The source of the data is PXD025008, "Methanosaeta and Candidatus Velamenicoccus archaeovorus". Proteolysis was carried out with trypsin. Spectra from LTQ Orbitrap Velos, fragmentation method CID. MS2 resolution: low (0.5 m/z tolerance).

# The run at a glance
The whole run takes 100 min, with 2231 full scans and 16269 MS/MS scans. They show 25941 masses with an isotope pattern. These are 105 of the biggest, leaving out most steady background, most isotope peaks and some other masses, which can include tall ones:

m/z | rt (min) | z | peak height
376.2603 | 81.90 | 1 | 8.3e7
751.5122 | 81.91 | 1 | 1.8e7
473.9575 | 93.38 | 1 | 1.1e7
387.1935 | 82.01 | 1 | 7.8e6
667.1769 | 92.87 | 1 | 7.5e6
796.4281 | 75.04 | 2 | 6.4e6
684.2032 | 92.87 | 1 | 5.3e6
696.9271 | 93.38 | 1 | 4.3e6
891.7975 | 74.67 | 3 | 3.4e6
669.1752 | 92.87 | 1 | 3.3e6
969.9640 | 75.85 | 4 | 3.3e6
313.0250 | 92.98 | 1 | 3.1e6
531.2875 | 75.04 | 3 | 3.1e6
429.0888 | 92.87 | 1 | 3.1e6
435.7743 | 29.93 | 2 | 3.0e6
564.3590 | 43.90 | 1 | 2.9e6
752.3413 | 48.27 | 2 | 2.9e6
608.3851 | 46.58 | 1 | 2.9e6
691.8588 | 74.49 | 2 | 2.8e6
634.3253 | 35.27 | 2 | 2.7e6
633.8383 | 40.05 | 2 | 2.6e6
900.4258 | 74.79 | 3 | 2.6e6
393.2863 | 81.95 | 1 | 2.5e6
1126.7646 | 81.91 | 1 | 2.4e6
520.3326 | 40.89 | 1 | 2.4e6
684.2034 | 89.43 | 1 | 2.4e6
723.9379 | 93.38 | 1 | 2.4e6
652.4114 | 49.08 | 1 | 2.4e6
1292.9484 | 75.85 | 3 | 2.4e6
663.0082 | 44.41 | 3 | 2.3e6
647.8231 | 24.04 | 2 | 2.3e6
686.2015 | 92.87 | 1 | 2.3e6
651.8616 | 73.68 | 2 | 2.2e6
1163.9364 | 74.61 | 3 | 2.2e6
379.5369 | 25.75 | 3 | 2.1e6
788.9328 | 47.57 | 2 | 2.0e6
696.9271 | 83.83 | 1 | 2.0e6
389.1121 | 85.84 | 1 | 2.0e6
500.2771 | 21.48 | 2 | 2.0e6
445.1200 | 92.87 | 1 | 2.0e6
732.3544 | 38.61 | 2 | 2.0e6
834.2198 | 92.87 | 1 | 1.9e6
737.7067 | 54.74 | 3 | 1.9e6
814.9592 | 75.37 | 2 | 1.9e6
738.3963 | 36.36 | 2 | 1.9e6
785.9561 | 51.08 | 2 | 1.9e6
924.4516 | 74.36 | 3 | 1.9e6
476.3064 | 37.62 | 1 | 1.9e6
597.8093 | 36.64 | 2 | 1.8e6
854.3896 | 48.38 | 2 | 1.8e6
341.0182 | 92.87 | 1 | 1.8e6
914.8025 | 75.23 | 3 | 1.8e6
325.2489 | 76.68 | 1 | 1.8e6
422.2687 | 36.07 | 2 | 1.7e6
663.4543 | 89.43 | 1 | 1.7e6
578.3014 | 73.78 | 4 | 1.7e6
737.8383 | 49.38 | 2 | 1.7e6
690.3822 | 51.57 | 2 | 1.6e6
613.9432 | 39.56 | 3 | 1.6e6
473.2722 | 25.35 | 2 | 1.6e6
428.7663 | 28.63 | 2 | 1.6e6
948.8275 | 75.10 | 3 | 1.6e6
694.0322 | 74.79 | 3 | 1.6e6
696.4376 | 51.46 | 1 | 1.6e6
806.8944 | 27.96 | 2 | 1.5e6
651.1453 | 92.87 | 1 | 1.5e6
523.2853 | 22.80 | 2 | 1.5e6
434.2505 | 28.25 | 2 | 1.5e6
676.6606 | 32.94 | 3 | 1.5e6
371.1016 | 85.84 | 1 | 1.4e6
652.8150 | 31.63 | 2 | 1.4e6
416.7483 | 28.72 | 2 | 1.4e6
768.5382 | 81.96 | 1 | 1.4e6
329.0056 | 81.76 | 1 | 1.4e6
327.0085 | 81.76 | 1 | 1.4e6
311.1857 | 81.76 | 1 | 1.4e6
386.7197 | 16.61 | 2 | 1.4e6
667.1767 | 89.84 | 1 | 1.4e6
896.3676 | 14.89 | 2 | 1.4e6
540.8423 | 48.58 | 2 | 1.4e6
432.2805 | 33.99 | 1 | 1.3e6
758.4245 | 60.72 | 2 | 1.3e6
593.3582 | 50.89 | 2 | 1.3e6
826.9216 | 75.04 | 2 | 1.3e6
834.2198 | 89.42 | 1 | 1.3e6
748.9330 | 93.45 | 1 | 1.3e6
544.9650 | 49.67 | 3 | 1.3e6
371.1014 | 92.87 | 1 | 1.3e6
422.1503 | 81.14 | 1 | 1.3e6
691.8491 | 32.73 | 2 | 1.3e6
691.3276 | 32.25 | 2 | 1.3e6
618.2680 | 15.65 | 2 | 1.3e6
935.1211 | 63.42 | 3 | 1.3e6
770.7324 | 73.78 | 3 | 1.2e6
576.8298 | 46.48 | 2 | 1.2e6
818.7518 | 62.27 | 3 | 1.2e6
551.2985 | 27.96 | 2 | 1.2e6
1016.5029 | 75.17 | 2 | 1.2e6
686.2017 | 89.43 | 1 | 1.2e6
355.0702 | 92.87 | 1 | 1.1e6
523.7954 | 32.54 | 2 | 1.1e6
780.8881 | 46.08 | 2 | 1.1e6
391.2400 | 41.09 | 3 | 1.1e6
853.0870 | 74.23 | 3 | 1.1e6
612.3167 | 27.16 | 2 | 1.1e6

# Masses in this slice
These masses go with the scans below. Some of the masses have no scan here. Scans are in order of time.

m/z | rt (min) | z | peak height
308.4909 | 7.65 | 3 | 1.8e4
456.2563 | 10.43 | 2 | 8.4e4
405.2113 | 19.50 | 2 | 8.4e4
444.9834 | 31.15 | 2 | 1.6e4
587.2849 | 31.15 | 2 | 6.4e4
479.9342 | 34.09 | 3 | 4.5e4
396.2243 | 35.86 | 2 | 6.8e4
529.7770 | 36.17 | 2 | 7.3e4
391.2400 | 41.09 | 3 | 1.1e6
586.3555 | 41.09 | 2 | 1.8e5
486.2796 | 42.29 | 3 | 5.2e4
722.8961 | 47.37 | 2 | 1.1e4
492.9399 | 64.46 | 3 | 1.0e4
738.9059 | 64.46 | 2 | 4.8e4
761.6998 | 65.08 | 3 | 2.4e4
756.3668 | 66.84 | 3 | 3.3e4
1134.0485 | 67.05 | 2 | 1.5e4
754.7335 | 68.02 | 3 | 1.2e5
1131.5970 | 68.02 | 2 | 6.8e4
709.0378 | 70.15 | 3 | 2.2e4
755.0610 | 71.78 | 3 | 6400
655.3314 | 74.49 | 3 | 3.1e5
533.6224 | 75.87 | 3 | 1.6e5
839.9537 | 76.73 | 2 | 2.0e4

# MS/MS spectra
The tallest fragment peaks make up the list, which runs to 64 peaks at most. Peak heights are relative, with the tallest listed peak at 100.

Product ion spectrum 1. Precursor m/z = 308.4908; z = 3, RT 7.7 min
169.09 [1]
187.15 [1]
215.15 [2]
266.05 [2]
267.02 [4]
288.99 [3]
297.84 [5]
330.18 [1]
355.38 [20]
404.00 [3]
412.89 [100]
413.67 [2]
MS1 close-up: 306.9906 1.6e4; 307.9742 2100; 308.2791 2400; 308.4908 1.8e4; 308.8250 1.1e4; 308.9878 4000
Call: VDDQYRK (confident)
Fragment matches: {"b2": 215.15, "y4^2": 297.84, "y5^2": 355.38, "y6^2": 412.89}

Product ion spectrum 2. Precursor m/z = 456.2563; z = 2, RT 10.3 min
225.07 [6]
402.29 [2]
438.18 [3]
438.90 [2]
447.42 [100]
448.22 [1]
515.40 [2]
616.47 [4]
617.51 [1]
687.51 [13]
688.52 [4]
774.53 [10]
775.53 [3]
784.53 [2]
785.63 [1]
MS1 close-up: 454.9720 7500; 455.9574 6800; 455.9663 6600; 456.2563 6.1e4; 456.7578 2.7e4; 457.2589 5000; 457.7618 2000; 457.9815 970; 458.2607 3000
Call: HSATLVAGR (confident)
Fragment matches: {"b2": 225.07, "y4": 402.29, "prec-18^2": 447.42, "y5": 515.40, "y6": 616.47, "y6 iso1": 617.51, "y7": 687.51, "y7 iso1": 688.52, "y8": 774.53, "y8 iso1": 775.53}

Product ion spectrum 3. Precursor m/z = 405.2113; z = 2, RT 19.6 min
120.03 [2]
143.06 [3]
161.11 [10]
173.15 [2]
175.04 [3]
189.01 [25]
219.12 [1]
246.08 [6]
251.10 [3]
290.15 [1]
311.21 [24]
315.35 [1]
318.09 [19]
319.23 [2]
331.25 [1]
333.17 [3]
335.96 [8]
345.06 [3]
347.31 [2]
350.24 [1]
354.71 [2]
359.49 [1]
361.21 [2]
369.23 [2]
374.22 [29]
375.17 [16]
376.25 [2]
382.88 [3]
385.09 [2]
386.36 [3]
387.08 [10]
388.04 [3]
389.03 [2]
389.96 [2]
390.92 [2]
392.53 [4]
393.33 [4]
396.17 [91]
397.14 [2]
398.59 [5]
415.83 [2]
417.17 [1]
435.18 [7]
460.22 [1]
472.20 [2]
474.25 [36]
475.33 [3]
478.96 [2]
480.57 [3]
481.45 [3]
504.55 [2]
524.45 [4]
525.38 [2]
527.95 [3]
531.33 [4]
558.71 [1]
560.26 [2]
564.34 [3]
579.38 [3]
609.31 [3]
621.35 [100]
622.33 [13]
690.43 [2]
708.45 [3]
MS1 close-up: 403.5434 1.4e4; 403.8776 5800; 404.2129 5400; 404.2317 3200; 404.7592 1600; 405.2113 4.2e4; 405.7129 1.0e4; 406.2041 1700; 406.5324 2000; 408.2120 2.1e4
Call: TSFVEAR (confident)
Fragment matches: {"a2": 161.11, "y1": 175.04, "b2": 189.01, "y2": 246.08, "y5^2": 311.21, "b3-18": 318.09, "y6^2": 354.71, "prec-18^2": 396.17, "b4": 435.18, "y4": 474.25, "y4 iso1": 475.33, "b5": 564.34, "y5": 621.35, "y5 iso1": 622.33, "y6": 708.45}

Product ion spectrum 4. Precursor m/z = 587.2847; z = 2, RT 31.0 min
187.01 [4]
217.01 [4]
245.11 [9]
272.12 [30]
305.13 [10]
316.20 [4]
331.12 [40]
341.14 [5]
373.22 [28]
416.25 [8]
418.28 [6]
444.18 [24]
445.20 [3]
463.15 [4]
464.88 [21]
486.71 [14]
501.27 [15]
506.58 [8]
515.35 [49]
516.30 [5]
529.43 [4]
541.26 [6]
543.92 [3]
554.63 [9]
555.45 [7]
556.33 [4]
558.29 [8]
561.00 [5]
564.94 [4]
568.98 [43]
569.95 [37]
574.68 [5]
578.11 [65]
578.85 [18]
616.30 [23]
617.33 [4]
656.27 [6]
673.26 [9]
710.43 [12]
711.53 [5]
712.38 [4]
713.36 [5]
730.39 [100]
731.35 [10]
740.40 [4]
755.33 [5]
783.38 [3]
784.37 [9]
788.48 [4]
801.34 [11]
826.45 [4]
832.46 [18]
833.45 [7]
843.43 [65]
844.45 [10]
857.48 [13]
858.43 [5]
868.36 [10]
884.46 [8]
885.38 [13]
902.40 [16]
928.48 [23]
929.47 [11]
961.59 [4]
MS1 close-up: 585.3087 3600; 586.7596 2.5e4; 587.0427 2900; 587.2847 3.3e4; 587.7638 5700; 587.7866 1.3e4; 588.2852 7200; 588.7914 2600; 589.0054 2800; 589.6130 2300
Call: SGWINDQTPR (confident)
Fragment matches: {"y2": 272.12, "b3": 331.12, "y3": 373.22, "a4": 416.25, "b4": 444.18, "b4 iso1": 445.20, "y4": 501.27, "y8^2": 515.35, "b5-17": 541.26, "y9^2": 543.92, "b5": 558.29, "prec-18^2": 578.11, "y5": 616.30, "y5 iso1": 617.33, "b6-17": 656.27, "b6": 673.26, "y6-17": 713.36, "y6": 730.39, "y6 iso1": 731.35, "b7-18": 783.38, "b7-17": 784.37, "b7": 801.34, "y7-17": 826.45, "y7": 843.43, "y7 iso1": 844.45, "b8-18": 884.46, "b8-17": 885.38, "b8": 902.40}

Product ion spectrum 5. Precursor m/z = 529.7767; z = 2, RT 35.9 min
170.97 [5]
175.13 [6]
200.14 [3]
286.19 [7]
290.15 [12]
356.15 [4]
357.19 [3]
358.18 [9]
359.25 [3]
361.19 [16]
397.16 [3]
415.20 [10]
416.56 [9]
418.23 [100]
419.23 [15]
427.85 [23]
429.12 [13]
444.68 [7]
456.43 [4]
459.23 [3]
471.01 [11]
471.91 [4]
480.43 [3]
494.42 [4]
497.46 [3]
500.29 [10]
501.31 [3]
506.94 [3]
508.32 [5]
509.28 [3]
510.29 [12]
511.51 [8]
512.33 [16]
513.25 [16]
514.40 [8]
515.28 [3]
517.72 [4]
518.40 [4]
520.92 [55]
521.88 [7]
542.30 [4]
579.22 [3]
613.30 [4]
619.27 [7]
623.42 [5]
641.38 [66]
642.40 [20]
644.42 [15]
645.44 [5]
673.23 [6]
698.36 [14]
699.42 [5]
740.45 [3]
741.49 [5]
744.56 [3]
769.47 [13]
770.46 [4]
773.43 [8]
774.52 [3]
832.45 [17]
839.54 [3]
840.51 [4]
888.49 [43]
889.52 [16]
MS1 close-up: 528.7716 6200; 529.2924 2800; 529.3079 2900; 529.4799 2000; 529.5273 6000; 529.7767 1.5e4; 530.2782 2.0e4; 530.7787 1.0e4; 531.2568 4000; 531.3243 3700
Call: AVDELIGADR (confident)
Fragment matches: {"y1": 175.13, "b3": 286.19, "y2": 290.15, "y3": 361.19, "b4-18": 397.16, "b4": 415.20, "y4": 418.23, "y4 iso1": 419.23, "a5": 500.29, "b5-18": 510.29, "y5-18": 513.25, "y5-18 iso1": 514.40, "prec-18^2": 520.92, "b6-18": 623.42, "b6": 641.38, "b6 iso1": 642.40, "y6": 644.42, "y6 iso1": 645.44, "b7": 698.36, "b7 iso1": 699.42, "b8": 769.47, "b8 iso1": 770.46, "y7": 773.43, "y7 iso1": 774.52, "y8": 888.49, "y8 iso1": 889.52}

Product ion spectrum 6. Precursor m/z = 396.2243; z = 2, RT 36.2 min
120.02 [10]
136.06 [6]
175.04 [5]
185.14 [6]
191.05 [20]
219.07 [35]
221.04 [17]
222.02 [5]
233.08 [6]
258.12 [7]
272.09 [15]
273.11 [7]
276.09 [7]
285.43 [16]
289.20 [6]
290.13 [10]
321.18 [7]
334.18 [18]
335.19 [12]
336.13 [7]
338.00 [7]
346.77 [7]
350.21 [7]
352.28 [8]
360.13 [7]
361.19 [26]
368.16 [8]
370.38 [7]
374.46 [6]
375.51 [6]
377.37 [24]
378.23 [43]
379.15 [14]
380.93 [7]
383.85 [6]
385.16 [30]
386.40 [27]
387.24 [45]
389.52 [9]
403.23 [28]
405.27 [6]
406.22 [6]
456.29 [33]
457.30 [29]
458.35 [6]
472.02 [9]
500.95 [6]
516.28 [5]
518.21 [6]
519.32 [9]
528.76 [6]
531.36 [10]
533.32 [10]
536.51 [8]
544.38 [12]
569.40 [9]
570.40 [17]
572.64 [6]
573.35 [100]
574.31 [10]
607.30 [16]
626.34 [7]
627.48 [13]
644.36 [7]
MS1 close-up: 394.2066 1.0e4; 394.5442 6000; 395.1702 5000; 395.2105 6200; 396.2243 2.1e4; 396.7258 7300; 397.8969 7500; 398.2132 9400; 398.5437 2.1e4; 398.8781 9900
Call: FAGLIDR (probable)
Fragment matches: {"y1": 175.04, "a2": 191.05, "b2": 219.07, "b3-18": 258.12, "y2-18": 272.09, "b3": 276.09, "y2": 290.13, "prec-18^2": 387.24, "y3": 403.23, "y4": 516.28, "y5": 573.35, "y5 iso1": 574.31, "y6-18": 626.34, "y6": 644.36}

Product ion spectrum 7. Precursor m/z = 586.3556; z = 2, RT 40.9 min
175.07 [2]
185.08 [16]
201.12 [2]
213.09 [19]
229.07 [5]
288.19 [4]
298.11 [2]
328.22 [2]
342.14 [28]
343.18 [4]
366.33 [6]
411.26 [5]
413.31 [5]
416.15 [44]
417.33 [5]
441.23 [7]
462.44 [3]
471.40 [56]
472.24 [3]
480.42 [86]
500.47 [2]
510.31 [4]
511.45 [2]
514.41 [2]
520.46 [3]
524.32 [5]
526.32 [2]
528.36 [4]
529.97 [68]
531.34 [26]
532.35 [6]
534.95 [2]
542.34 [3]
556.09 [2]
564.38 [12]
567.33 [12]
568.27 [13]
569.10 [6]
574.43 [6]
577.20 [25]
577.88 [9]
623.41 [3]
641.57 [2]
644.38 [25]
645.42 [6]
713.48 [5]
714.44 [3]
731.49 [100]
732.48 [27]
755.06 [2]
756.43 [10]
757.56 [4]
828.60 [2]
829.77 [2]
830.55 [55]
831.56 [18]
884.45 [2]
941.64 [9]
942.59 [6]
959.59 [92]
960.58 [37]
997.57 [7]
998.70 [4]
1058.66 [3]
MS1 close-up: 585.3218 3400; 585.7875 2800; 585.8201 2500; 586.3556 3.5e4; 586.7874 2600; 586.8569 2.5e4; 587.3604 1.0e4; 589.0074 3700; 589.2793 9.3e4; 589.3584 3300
Call: IVEVSLDKLR (confident)
Fragment matches: {"y1": 175.07, "a2": 185.08, "b2": 213.09, "y2": 288.19, "b3": 342.14, "y6^2": 366.33, "a4": 413.31, "y3": 416.15, "y3 iso1": 417.33, "b4": 441.23, "y8-18^2": 471.40, "y8^2": 480.42, "b5-18": 510.31, "b5": 528.36, "y9^2": 529.97, "y4": 531.34, "y4 iso1": 532.35, "prec-18^2": 577.20, "b6-18": 623.41, "y5": 644.38, "y5 iso1": 645.42, "y6-18": 713.48, "y6": 731.49, "y6 iso1": 732.48, "b7": 756.43, "b7 iso1": 757.56, "y7": 830.55, "y7 iso1": 831.56, "b8": 884.45, "y8": 959.59, "y8 iso1": 960.58, "b9": 997.57, "b9 iso1": 998.70, "y9": 1058.66}

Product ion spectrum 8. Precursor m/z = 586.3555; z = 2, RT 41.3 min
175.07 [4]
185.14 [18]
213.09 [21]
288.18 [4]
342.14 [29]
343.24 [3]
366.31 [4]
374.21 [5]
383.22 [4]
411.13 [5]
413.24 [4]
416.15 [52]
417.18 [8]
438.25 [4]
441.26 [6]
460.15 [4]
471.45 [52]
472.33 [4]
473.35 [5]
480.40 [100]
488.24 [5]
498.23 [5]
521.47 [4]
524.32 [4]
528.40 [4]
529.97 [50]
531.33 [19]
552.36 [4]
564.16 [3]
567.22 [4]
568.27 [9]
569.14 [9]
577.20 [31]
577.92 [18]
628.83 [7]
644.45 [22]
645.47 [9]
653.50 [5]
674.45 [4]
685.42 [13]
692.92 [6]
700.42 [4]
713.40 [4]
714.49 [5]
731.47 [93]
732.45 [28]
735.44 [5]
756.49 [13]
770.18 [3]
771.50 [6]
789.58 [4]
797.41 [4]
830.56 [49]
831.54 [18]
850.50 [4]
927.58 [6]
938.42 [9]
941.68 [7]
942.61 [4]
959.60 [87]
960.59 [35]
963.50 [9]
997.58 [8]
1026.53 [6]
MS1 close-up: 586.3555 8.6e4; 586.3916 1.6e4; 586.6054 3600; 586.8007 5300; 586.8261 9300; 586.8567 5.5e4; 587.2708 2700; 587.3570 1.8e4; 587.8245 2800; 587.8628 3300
Same precursor as scan 7 and at about the same time. Shared peaks include scan 7's y4, y5, y6, y6^2, y7, y8, y8^2 and y9^2.
Call: IVEVSLDKLR (confident)
Fragment matches: {"y1": 175.07, "a2": 185.14, "b2": 213.09, "y2": 288.18, "b3": 342.14, "y6^2": 366.31, "a4": 413.24, "y3 or y7^2": 416.15, "b4": 441.26, "y8-18^2": 471.45, "y8^2": 480.40, "b5": 528.40, "y9^2": 529.97, "y4": 531.33, "prec-18^2": 577.20, "y5": 644.45, "y5 iso1": 645.47, "y6-18": 713.40, "y6-17": 714.49, "y6": 731.47, "y6 iso1": 732.45, "b7": 756.49, "y7": 830.56, "y7 iso1": 831.54, "y8": 959.60, "y8 iso1": 960.59, "b9": 997.58}

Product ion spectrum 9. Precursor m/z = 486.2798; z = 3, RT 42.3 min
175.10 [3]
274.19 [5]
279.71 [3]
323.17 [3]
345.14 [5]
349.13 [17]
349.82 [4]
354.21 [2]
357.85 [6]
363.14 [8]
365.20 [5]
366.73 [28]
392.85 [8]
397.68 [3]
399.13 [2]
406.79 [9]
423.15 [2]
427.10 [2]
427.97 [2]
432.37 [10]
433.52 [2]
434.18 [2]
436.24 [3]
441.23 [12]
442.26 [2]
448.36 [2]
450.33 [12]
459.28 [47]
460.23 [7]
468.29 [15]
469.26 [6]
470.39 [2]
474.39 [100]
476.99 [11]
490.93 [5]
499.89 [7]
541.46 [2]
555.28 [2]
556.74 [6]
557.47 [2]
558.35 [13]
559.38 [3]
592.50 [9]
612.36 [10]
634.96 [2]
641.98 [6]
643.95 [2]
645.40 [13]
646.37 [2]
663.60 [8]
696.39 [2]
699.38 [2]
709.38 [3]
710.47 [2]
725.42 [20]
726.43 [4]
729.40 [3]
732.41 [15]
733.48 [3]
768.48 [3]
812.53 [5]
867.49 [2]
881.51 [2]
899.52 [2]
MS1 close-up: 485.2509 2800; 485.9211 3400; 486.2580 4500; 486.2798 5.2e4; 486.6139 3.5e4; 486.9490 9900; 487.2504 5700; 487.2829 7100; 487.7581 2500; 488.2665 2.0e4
Call: GIRDLGISSVNAVR (confident)
Fragment matches: {"y1": 175.10, "y2": 274.19, "y5^2": 279.71, "y6^2": 323.17, "y3": 345.14, "b7^2": 363.14, "y7^2": 366.73, "b8^2": 406.79, "y4-18 or b9-18^2": 441.23, "b9^2": 450.33, "y4": 459.28, "y4 iso1": 460.23, "y5": 558.35, "y5 iso1": 559.38, "b12^2": 592.50, "b6": 612.36, "b13^2": 641.98, "y6": 645.40, "y6 iso1": 646.37, "b7": 725.42, "b7 iso1": 726.43, "y7": 732.41, "y7 iso1": 733.48, "b8": 812.53, "b9": 899.52}

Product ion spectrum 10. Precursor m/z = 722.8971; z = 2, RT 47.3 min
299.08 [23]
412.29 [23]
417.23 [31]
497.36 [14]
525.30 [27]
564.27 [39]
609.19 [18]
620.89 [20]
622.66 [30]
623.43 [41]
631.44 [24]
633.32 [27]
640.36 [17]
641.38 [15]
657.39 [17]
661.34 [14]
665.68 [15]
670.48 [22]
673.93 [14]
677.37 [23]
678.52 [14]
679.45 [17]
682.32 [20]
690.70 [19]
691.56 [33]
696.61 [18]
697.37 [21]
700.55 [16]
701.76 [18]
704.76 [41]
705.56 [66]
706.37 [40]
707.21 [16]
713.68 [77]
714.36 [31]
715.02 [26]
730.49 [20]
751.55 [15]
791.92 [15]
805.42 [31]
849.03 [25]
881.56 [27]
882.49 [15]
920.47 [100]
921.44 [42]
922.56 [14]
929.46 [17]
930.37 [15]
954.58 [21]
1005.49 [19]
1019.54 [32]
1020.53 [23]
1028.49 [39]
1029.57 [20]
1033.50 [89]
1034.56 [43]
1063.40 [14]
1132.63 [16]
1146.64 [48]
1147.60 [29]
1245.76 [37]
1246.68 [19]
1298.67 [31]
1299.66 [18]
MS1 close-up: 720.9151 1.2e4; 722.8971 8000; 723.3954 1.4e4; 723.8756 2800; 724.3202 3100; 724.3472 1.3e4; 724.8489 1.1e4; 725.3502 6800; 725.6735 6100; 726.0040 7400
Call: AQLLTDAVMVQGAK (possible)
Fragment matches: {"y12^2": 623.43, "y6": 633.32, "prec-18^2": 713.68, "y10": 1019.54, "y10 iso1": 1020.53, "y11": 1132.63, "y12": 1245.76, "y12 iso1": 1246.68, "b13": 1298.67, "b13 iso1": 1299.66}

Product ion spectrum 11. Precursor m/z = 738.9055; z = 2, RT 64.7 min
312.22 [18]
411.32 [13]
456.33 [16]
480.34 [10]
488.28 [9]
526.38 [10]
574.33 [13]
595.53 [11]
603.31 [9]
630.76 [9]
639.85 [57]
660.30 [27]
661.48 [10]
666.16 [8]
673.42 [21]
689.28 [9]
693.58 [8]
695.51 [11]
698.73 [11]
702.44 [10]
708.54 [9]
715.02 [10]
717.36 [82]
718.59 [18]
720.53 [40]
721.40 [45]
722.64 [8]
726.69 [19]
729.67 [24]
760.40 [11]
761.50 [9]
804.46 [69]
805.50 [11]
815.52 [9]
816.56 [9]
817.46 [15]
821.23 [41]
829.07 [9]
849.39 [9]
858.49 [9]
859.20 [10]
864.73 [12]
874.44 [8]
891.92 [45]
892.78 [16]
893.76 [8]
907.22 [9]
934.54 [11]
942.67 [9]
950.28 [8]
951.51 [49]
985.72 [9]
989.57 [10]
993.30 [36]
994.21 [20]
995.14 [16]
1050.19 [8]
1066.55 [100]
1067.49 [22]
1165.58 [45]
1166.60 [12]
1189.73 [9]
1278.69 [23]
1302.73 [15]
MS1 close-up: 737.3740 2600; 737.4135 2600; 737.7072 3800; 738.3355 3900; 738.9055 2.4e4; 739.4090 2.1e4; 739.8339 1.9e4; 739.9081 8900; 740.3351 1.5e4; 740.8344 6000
Call: VVLVDFSGGDSLIR (confident)
Fragment matches: {"b3": 312.22, "b4": 411.32, "y4": 488.28, "b5": 526.38, "y5": 603.31, "y12^2": 639.85, "y6": 660.30, "y6 iso1": 661.48, "b6": 673.42, "y7": 717.36, "b7": 760.40, "y8": 804.46, "y8 iso1": 805.50, "b8": 817.46, "b9": 874.44, "y9": 951.51, "b10": 989.57, "y10": 1066.55, "y10 iso1": 1067.49, "y11": 1165.58, "y11 iso1": 1166.60, "b12": 1189.73, "y12": 1278.69, "b13": 1302.73}

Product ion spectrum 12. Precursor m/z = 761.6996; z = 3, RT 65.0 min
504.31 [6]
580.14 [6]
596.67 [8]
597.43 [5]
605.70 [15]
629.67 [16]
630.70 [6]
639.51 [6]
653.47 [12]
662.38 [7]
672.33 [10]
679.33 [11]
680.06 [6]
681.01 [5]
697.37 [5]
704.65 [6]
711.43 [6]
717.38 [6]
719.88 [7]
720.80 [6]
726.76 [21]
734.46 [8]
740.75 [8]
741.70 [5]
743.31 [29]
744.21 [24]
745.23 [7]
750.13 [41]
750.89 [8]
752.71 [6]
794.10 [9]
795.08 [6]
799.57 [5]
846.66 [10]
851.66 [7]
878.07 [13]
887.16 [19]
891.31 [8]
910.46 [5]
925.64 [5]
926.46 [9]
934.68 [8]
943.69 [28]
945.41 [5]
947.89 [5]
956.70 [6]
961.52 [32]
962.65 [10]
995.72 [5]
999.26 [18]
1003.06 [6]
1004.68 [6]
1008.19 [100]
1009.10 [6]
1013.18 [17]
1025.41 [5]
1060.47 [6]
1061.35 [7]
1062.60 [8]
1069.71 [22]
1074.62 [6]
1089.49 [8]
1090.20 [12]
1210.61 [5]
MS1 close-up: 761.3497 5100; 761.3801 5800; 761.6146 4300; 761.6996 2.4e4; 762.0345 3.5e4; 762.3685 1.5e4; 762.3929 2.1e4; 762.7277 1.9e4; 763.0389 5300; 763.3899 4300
Call: M[Oxidation]IENTAKEEPVVQTWLEYS (confident)
Fragment matches: {"b4": 504.31, "b11^2": 629.67, "b12^2 or y5-18": 679.33, "y5": 697.37, "b13-18^2": 734.46, "b13^2": 743.31, "b14^2": 794.10, "b15-18^2": 878.07, "b15^2": 887.16, "y7": 926.46, "b16-18^2": 934.68, "b16^2": 943.69, "b17-18^2": 999.26, "b17^2": 1008.19, "y8": 1025.41, "b9": 1062.60, "b18^2": 1089.49}

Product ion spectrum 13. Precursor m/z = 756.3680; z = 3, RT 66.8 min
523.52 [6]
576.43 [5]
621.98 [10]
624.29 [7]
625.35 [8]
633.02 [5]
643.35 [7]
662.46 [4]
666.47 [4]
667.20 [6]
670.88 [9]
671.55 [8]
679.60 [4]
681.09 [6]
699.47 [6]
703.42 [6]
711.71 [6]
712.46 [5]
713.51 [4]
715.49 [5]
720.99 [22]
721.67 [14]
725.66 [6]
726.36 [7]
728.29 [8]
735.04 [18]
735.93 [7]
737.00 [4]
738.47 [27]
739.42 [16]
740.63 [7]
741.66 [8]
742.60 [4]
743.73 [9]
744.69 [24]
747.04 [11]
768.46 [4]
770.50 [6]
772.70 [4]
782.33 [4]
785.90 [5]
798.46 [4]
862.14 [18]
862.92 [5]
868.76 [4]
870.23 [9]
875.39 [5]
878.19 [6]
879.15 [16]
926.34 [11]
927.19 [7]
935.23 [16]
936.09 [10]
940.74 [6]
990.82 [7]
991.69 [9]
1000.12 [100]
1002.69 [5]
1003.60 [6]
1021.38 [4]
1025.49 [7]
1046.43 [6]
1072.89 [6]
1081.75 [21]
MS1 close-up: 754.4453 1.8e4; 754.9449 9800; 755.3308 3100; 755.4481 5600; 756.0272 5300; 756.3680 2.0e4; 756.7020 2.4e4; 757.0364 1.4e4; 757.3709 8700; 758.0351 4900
Against scan 12, this peptide measures about 15.99 Da lighter. Recurring here: scan 12's y7 and y8. Shifted by that mass, divided by the ion's charge: scan 12's b9 to 1046.43, b11^2 to 621.98, b15^2 to 879.15, b17^2 to 1000.12, b18^2 to 1081.75.
Call: MIENTAKEEPVVQTWLEYS (confident)
Fragment matches: {"b11^2": 621.98, "y6": 798.46, "b15^2": 879.15, "y7": 926.34, "y7 iso1": 927.19, "b17^2": 1000.12, "y8": 1025.49, "b9": 1046.43, "b18^2": 1081.75}

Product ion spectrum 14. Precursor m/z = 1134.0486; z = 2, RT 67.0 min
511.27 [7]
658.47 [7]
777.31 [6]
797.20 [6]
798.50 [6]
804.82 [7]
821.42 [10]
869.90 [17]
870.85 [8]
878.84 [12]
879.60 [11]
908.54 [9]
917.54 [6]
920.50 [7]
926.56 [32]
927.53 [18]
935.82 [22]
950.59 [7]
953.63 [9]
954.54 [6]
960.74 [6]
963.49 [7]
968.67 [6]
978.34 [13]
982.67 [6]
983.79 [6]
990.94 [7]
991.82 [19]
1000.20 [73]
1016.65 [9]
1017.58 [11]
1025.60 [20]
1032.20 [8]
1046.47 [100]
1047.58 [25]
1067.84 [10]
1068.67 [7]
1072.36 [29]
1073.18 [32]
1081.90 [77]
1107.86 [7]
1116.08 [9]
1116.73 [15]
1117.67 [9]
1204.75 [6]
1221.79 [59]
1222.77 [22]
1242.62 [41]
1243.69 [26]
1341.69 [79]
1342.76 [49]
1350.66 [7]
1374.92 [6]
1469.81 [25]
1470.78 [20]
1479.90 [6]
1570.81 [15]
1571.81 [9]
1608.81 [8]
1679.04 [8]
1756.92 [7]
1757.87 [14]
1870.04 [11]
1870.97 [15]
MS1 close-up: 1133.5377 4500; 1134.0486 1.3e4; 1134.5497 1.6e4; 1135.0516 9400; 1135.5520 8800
The same neutral mass as scan 13, at another charge and at about the same time. Shared peaks include scan 13's b9, b17^2, b18^2, y6, y7 and y8.
Call: MIENTAKEEPVVQTWLEYS (confident)
Fragment matches: {"y4": 511.27, "y6": 798.50, "y7-18": 908.54, "b8": 917.54, "y7": 926.56, "y7 iso1": 927.53, "b16^2": 935.82, "b17^2": 1000.20, "y8": 1025.60, "b9": 1046.47, "b9 iso1": 1047.58, "b18^2": 1081.90, "y10-17": 1204.75, "y10": 1221.79, "y10 iso1": 1222.77, "b11": 1242.62, "b11 iso1": 1243.69, "b12": 1341.69, "b12 iso1": 1342.76, "y11": 1350.66, "b13": 1469.81, "b13 iso1": 1470.78, "b14": 1570.81, "b14 iso1": 1571.81, "y14": 1679.04, "b15": 1756.92, "b16": 1870.04, "b16 iso1": 1870.97}

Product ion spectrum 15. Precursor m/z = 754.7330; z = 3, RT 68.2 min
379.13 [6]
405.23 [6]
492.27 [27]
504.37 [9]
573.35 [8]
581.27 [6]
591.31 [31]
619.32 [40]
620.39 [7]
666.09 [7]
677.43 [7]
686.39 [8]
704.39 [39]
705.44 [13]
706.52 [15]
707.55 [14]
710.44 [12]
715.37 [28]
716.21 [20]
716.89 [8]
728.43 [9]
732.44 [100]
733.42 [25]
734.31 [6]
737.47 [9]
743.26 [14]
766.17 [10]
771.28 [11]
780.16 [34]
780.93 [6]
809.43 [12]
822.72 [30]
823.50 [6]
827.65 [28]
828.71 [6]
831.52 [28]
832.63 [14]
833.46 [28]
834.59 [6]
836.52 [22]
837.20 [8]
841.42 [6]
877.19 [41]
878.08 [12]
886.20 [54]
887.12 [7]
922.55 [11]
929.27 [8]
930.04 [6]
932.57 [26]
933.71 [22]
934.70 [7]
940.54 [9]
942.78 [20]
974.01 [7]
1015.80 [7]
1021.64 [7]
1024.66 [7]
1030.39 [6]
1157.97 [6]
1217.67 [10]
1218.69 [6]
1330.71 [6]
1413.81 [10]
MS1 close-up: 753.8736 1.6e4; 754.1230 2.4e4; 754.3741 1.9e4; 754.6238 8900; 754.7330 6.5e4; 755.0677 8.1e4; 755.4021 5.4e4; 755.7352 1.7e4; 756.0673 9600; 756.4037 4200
Call: SGAYIVIEPTEGLTVIDVNSGK (confident)
Fragment matches: {"b4": 379.13, "y4": 405.23, "b5": 492.27, "y5": 504.37, "b6-18": 573.35, "b6": 591.31, "y6": 619.32, "y6 iso1": 620.39, "b13^2": 666.09, "b7-18": 686.39, "b7": 704.39, "b7 iso1": 705.44, "y14-18^2": 706.52, "y14^2 or y7-17": 715.37, "y7": 732.44, "y7 iso1": 733.42, "b15^2": 766.17, "y15^2": 780.16, "b16^2": 822.72, "y16-18^2": 827.65, "y8": 831.52, "y8 iso1": 832.63, "b8": 833.46, "b8 iso1": 834.59, "y16^2": 836.52, "y17-18^2": 877.19, "y17^2": 886.20, "y9": 932.57, "y18^2": 942.78, "b12": 1217.67, "b12 iso1": 1218.69, "b13": 1330.71}

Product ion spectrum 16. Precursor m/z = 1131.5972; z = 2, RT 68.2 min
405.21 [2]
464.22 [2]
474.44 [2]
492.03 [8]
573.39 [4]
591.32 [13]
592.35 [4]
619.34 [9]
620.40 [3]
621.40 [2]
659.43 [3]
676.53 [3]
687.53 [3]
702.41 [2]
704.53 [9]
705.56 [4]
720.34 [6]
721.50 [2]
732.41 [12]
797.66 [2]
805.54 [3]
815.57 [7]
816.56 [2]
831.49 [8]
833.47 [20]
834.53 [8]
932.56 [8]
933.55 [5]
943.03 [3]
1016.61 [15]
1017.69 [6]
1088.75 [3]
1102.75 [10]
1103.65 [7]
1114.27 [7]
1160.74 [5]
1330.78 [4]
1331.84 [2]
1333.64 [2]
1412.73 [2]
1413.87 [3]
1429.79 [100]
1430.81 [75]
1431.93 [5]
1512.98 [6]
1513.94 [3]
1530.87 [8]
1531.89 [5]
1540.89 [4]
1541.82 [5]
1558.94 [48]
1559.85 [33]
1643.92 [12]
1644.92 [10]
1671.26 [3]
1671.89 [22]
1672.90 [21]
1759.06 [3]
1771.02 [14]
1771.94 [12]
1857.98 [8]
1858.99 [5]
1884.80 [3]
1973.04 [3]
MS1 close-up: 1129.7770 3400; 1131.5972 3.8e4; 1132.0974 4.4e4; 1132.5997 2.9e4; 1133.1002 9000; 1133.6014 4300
Same neutral mass as scan 15, at another charge and at about the same time. Recurring here: scan 15's b7, b8, b13, y4, y6, y7, y8 and y9.
Call: SGAYIVIEPTEGLTVIDVNSGK (confident)
Fragment matches: {"y4": 405.21, "a5": 464.22, "b6-18": 573.39, "b6": 591.32, "b6 iso1": 592.35, "y6": 619.34, "y6 iso1": 620.40, "a7": 676.53, "b7": 704.53, "b7 iso1": 705.56, "y7": 732.41, "a8": 805.54, "b8-18": 815.57, "b8-18 iso1": 816.56, "y8": 831.49, "b8": 833.47, "b8 iso1": 834.53, "y9": 932.56, "y9 iso1": 933.55, "y11": 1102.75, "y11 iso1": 1103.65, "b11": 1160.74, "b13": 1330.78, "b13 iso1": 1331.84, "y14-17": 1412.73, "b14-18": 1413.87, "y14": 1429.79, "y14 iso1": 1430.81, "b15": 1530.87, "b15 iso1": 1531.89, "y15-18": 1540.89, "y15-17": 1541.82, "y15": 1558.94, "y15 iso1": 1559.85, "b16": 1643.92, "b16 iso1": 1644.92, "y16": 1671.89, "y16 iso1": 1672.90, "b17": 1759.06, "y17": 1771.02, "y17 iso1": 1771.94, "b18": 1857.98, "b18 iso1": 1858.99}

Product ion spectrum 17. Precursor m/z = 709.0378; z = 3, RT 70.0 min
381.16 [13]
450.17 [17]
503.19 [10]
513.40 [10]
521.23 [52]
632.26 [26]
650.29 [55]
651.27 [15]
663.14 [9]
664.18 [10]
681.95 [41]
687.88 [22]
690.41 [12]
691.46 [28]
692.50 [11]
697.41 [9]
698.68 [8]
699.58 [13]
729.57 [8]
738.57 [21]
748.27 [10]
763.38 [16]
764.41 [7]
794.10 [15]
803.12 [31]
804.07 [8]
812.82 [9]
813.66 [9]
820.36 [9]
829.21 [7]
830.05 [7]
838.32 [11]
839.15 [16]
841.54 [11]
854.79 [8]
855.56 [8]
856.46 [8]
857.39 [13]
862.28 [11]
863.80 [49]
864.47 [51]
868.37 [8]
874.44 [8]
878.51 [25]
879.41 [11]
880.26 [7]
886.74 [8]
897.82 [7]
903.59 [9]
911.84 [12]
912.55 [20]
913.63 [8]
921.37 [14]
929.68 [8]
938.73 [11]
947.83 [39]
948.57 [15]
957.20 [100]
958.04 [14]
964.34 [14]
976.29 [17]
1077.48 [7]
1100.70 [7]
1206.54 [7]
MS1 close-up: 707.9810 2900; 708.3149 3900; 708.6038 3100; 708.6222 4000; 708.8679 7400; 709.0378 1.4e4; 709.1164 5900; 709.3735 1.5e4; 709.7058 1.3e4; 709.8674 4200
Call: VISVPLKDFTFDLEAM[Oxidation]AGR (confident)
Fragment matches: {"b4-18": 381.16, "y4": 450.17, "y5-18": 503.19, "y9^2": 513.40, "y5": 521.23, "y6-18": 632.26, "y6": 650.29, "y6 iso1": 651.27, "b12^2": 681.95, "b13-18^2": 729.57, "b13^2": 738.57, "y7": 763.38, "y7 iso1": 764.41, "b14-18^2": 794.10, "b14^2": 803.12, "b15^2": 838.32, "y15^2": 863.80, "y8": 878.51, "y8 iso1": 879.41, "b16^2": 911.84, "b17-18^2": 938.73, "b17^2": 947.83, "y17^2": 957.20, "b18^2": 976.29, "b10": 1100.70}

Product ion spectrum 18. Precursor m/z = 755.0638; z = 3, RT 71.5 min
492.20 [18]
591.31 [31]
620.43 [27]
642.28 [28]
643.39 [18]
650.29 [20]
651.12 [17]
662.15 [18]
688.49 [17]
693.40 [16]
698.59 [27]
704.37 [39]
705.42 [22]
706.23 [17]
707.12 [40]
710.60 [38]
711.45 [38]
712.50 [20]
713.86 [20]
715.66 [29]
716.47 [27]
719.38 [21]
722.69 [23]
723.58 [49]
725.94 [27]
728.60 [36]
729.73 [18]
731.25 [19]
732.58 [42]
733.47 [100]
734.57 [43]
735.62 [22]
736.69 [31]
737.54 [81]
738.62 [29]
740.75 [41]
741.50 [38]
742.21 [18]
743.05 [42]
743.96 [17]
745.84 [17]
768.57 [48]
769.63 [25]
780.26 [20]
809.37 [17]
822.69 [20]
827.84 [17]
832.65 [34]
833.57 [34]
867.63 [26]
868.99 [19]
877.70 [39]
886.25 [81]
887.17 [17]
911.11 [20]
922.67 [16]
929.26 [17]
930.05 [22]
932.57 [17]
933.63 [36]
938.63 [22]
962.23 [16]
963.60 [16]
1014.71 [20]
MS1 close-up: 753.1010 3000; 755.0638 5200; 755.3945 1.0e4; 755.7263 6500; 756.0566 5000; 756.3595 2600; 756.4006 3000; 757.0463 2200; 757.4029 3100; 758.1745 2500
Relative to scan 16, this peptide measures about 0.99 Da heavier. Recurring here: that scan's b6, b7 and b8.
Call: SGAYIVIEPTEGLTVIDVN[Deamidated]SGK (likely)
Fragment matches: {"b5": 492.20, "b6": 591.31, "y6": 620.43, "b7": 704.37, "b7 iso1": 705.42, "y7": 733.47, "y7 iso1": 734.57, "b16^2": 822.69, "y8": 832.65, "b8": 833.57, "y9": 933.63}

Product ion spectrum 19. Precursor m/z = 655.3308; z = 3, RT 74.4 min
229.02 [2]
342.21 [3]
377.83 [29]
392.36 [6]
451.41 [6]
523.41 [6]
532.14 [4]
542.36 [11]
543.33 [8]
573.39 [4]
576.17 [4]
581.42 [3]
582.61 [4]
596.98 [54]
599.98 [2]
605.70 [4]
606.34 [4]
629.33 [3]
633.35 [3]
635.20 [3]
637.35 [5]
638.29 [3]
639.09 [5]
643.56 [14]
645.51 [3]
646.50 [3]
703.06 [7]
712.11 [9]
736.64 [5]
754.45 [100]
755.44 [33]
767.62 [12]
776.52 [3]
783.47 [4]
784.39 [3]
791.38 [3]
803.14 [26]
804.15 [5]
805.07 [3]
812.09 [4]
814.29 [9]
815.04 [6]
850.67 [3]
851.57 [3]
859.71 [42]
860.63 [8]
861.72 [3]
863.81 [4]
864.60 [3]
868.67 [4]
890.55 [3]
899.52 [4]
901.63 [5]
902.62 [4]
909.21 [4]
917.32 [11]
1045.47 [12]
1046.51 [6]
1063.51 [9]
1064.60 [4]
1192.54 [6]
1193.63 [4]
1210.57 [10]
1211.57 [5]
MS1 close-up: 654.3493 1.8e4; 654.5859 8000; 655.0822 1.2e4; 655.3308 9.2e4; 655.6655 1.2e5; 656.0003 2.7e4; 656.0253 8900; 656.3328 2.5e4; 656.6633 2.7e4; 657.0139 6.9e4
Call: no confident match

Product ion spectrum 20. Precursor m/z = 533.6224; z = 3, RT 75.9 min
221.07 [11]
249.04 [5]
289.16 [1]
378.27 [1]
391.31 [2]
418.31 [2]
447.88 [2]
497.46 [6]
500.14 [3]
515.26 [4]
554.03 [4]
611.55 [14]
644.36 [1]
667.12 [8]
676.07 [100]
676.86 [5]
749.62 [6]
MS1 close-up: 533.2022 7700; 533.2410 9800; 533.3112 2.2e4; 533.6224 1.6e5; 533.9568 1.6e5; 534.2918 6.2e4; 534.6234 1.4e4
Call: TFEDIVLHLLENR (confident)
Fragment matches: {"a2": 221.07, "b2": 249.04, "y2": 289.16, "y7^2": 447.88, "y8^2": 497.46, "y12^3": 500.14, "y9^2": 554.03, "y10^2": 611.55, "y5": 644.36, "y11^2": 676.07, "y12^2": 749.62}

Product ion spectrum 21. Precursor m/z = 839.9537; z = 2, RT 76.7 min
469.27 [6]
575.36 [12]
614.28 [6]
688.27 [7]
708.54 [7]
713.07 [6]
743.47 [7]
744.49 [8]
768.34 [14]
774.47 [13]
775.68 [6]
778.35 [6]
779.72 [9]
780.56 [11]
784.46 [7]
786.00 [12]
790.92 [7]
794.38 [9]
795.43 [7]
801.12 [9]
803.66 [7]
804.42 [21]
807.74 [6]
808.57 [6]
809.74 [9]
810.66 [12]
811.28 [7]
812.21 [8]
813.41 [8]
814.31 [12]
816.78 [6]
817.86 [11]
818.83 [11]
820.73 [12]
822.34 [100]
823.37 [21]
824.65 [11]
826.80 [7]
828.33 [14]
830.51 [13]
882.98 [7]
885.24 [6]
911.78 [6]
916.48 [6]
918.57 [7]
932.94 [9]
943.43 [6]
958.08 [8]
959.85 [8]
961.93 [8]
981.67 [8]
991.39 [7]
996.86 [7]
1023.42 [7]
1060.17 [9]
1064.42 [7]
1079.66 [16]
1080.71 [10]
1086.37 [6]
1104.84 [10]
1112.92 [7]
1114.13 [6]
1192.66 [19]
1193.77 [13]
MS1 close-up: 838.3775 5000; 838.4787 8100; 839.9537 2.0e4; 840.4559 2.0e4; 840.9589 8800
Call: SAQTVIYDILDALTR (probable)
Fragment matches: {"b5-18": 469.27, "y5": 575.36, "y7-17": 784.46, "y8": 916.48, "y9": 1079.66, "y9 iso1": 1080.71, "y10": 1192.66, "y10 iso1": 1193.77}

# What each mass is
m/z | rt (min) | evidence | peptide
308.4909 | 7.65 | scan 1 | VDDQYRK
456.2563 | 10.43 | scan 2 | HSATLVAGR
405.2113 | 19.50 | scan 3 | TSFVEAR
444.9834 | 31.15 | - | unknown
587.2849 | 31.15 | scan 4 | SGWINDQTPR
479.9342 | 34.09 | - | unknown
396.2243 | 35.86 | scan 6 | FAGLIDR
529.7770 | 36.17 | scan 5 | AVDELIGADR
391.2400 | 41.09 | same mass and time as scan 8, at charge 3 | IVEVSLDKLR
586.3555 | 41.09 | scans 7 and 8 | IVEVSLDKLR
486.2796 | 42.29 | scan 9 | GIRDLGISSVNAVR
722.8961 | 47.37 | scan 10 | AQLLTDAVMVQGAK (uncertain)
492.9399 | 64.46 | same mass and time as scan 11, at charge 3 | VVLVDFSGGDSLIR
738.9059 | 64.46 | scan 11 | VVLVDFSGGDSLIR
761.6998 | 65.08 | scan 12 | M[Oxidation]IENTAKEEPVVQTWLEYS
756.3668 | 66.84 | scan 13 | MIENTAKEEPVVQTWLEYS
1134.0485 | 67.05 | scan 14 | MIENTAKEEPVVQTWLEYS
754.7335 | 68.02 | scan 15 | SGAYIVIEPTEGLTVIDVNSGK
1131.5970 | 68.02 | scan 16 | SGAYIVIEPTEGLTVIDVNSGK
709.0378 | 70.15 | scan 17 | VISVPLKDFTFDLEAM[Oxidation]AGR
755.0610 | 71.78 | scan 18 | SGAYIVIEPTEGLTVIDVN[Deamidated]SGK (uncertain)
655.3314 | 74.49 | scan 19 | unknown
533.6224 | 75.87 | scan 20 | TFEDIVLHLLENR
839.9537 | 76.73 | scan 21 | SAQTVIYDILDALTR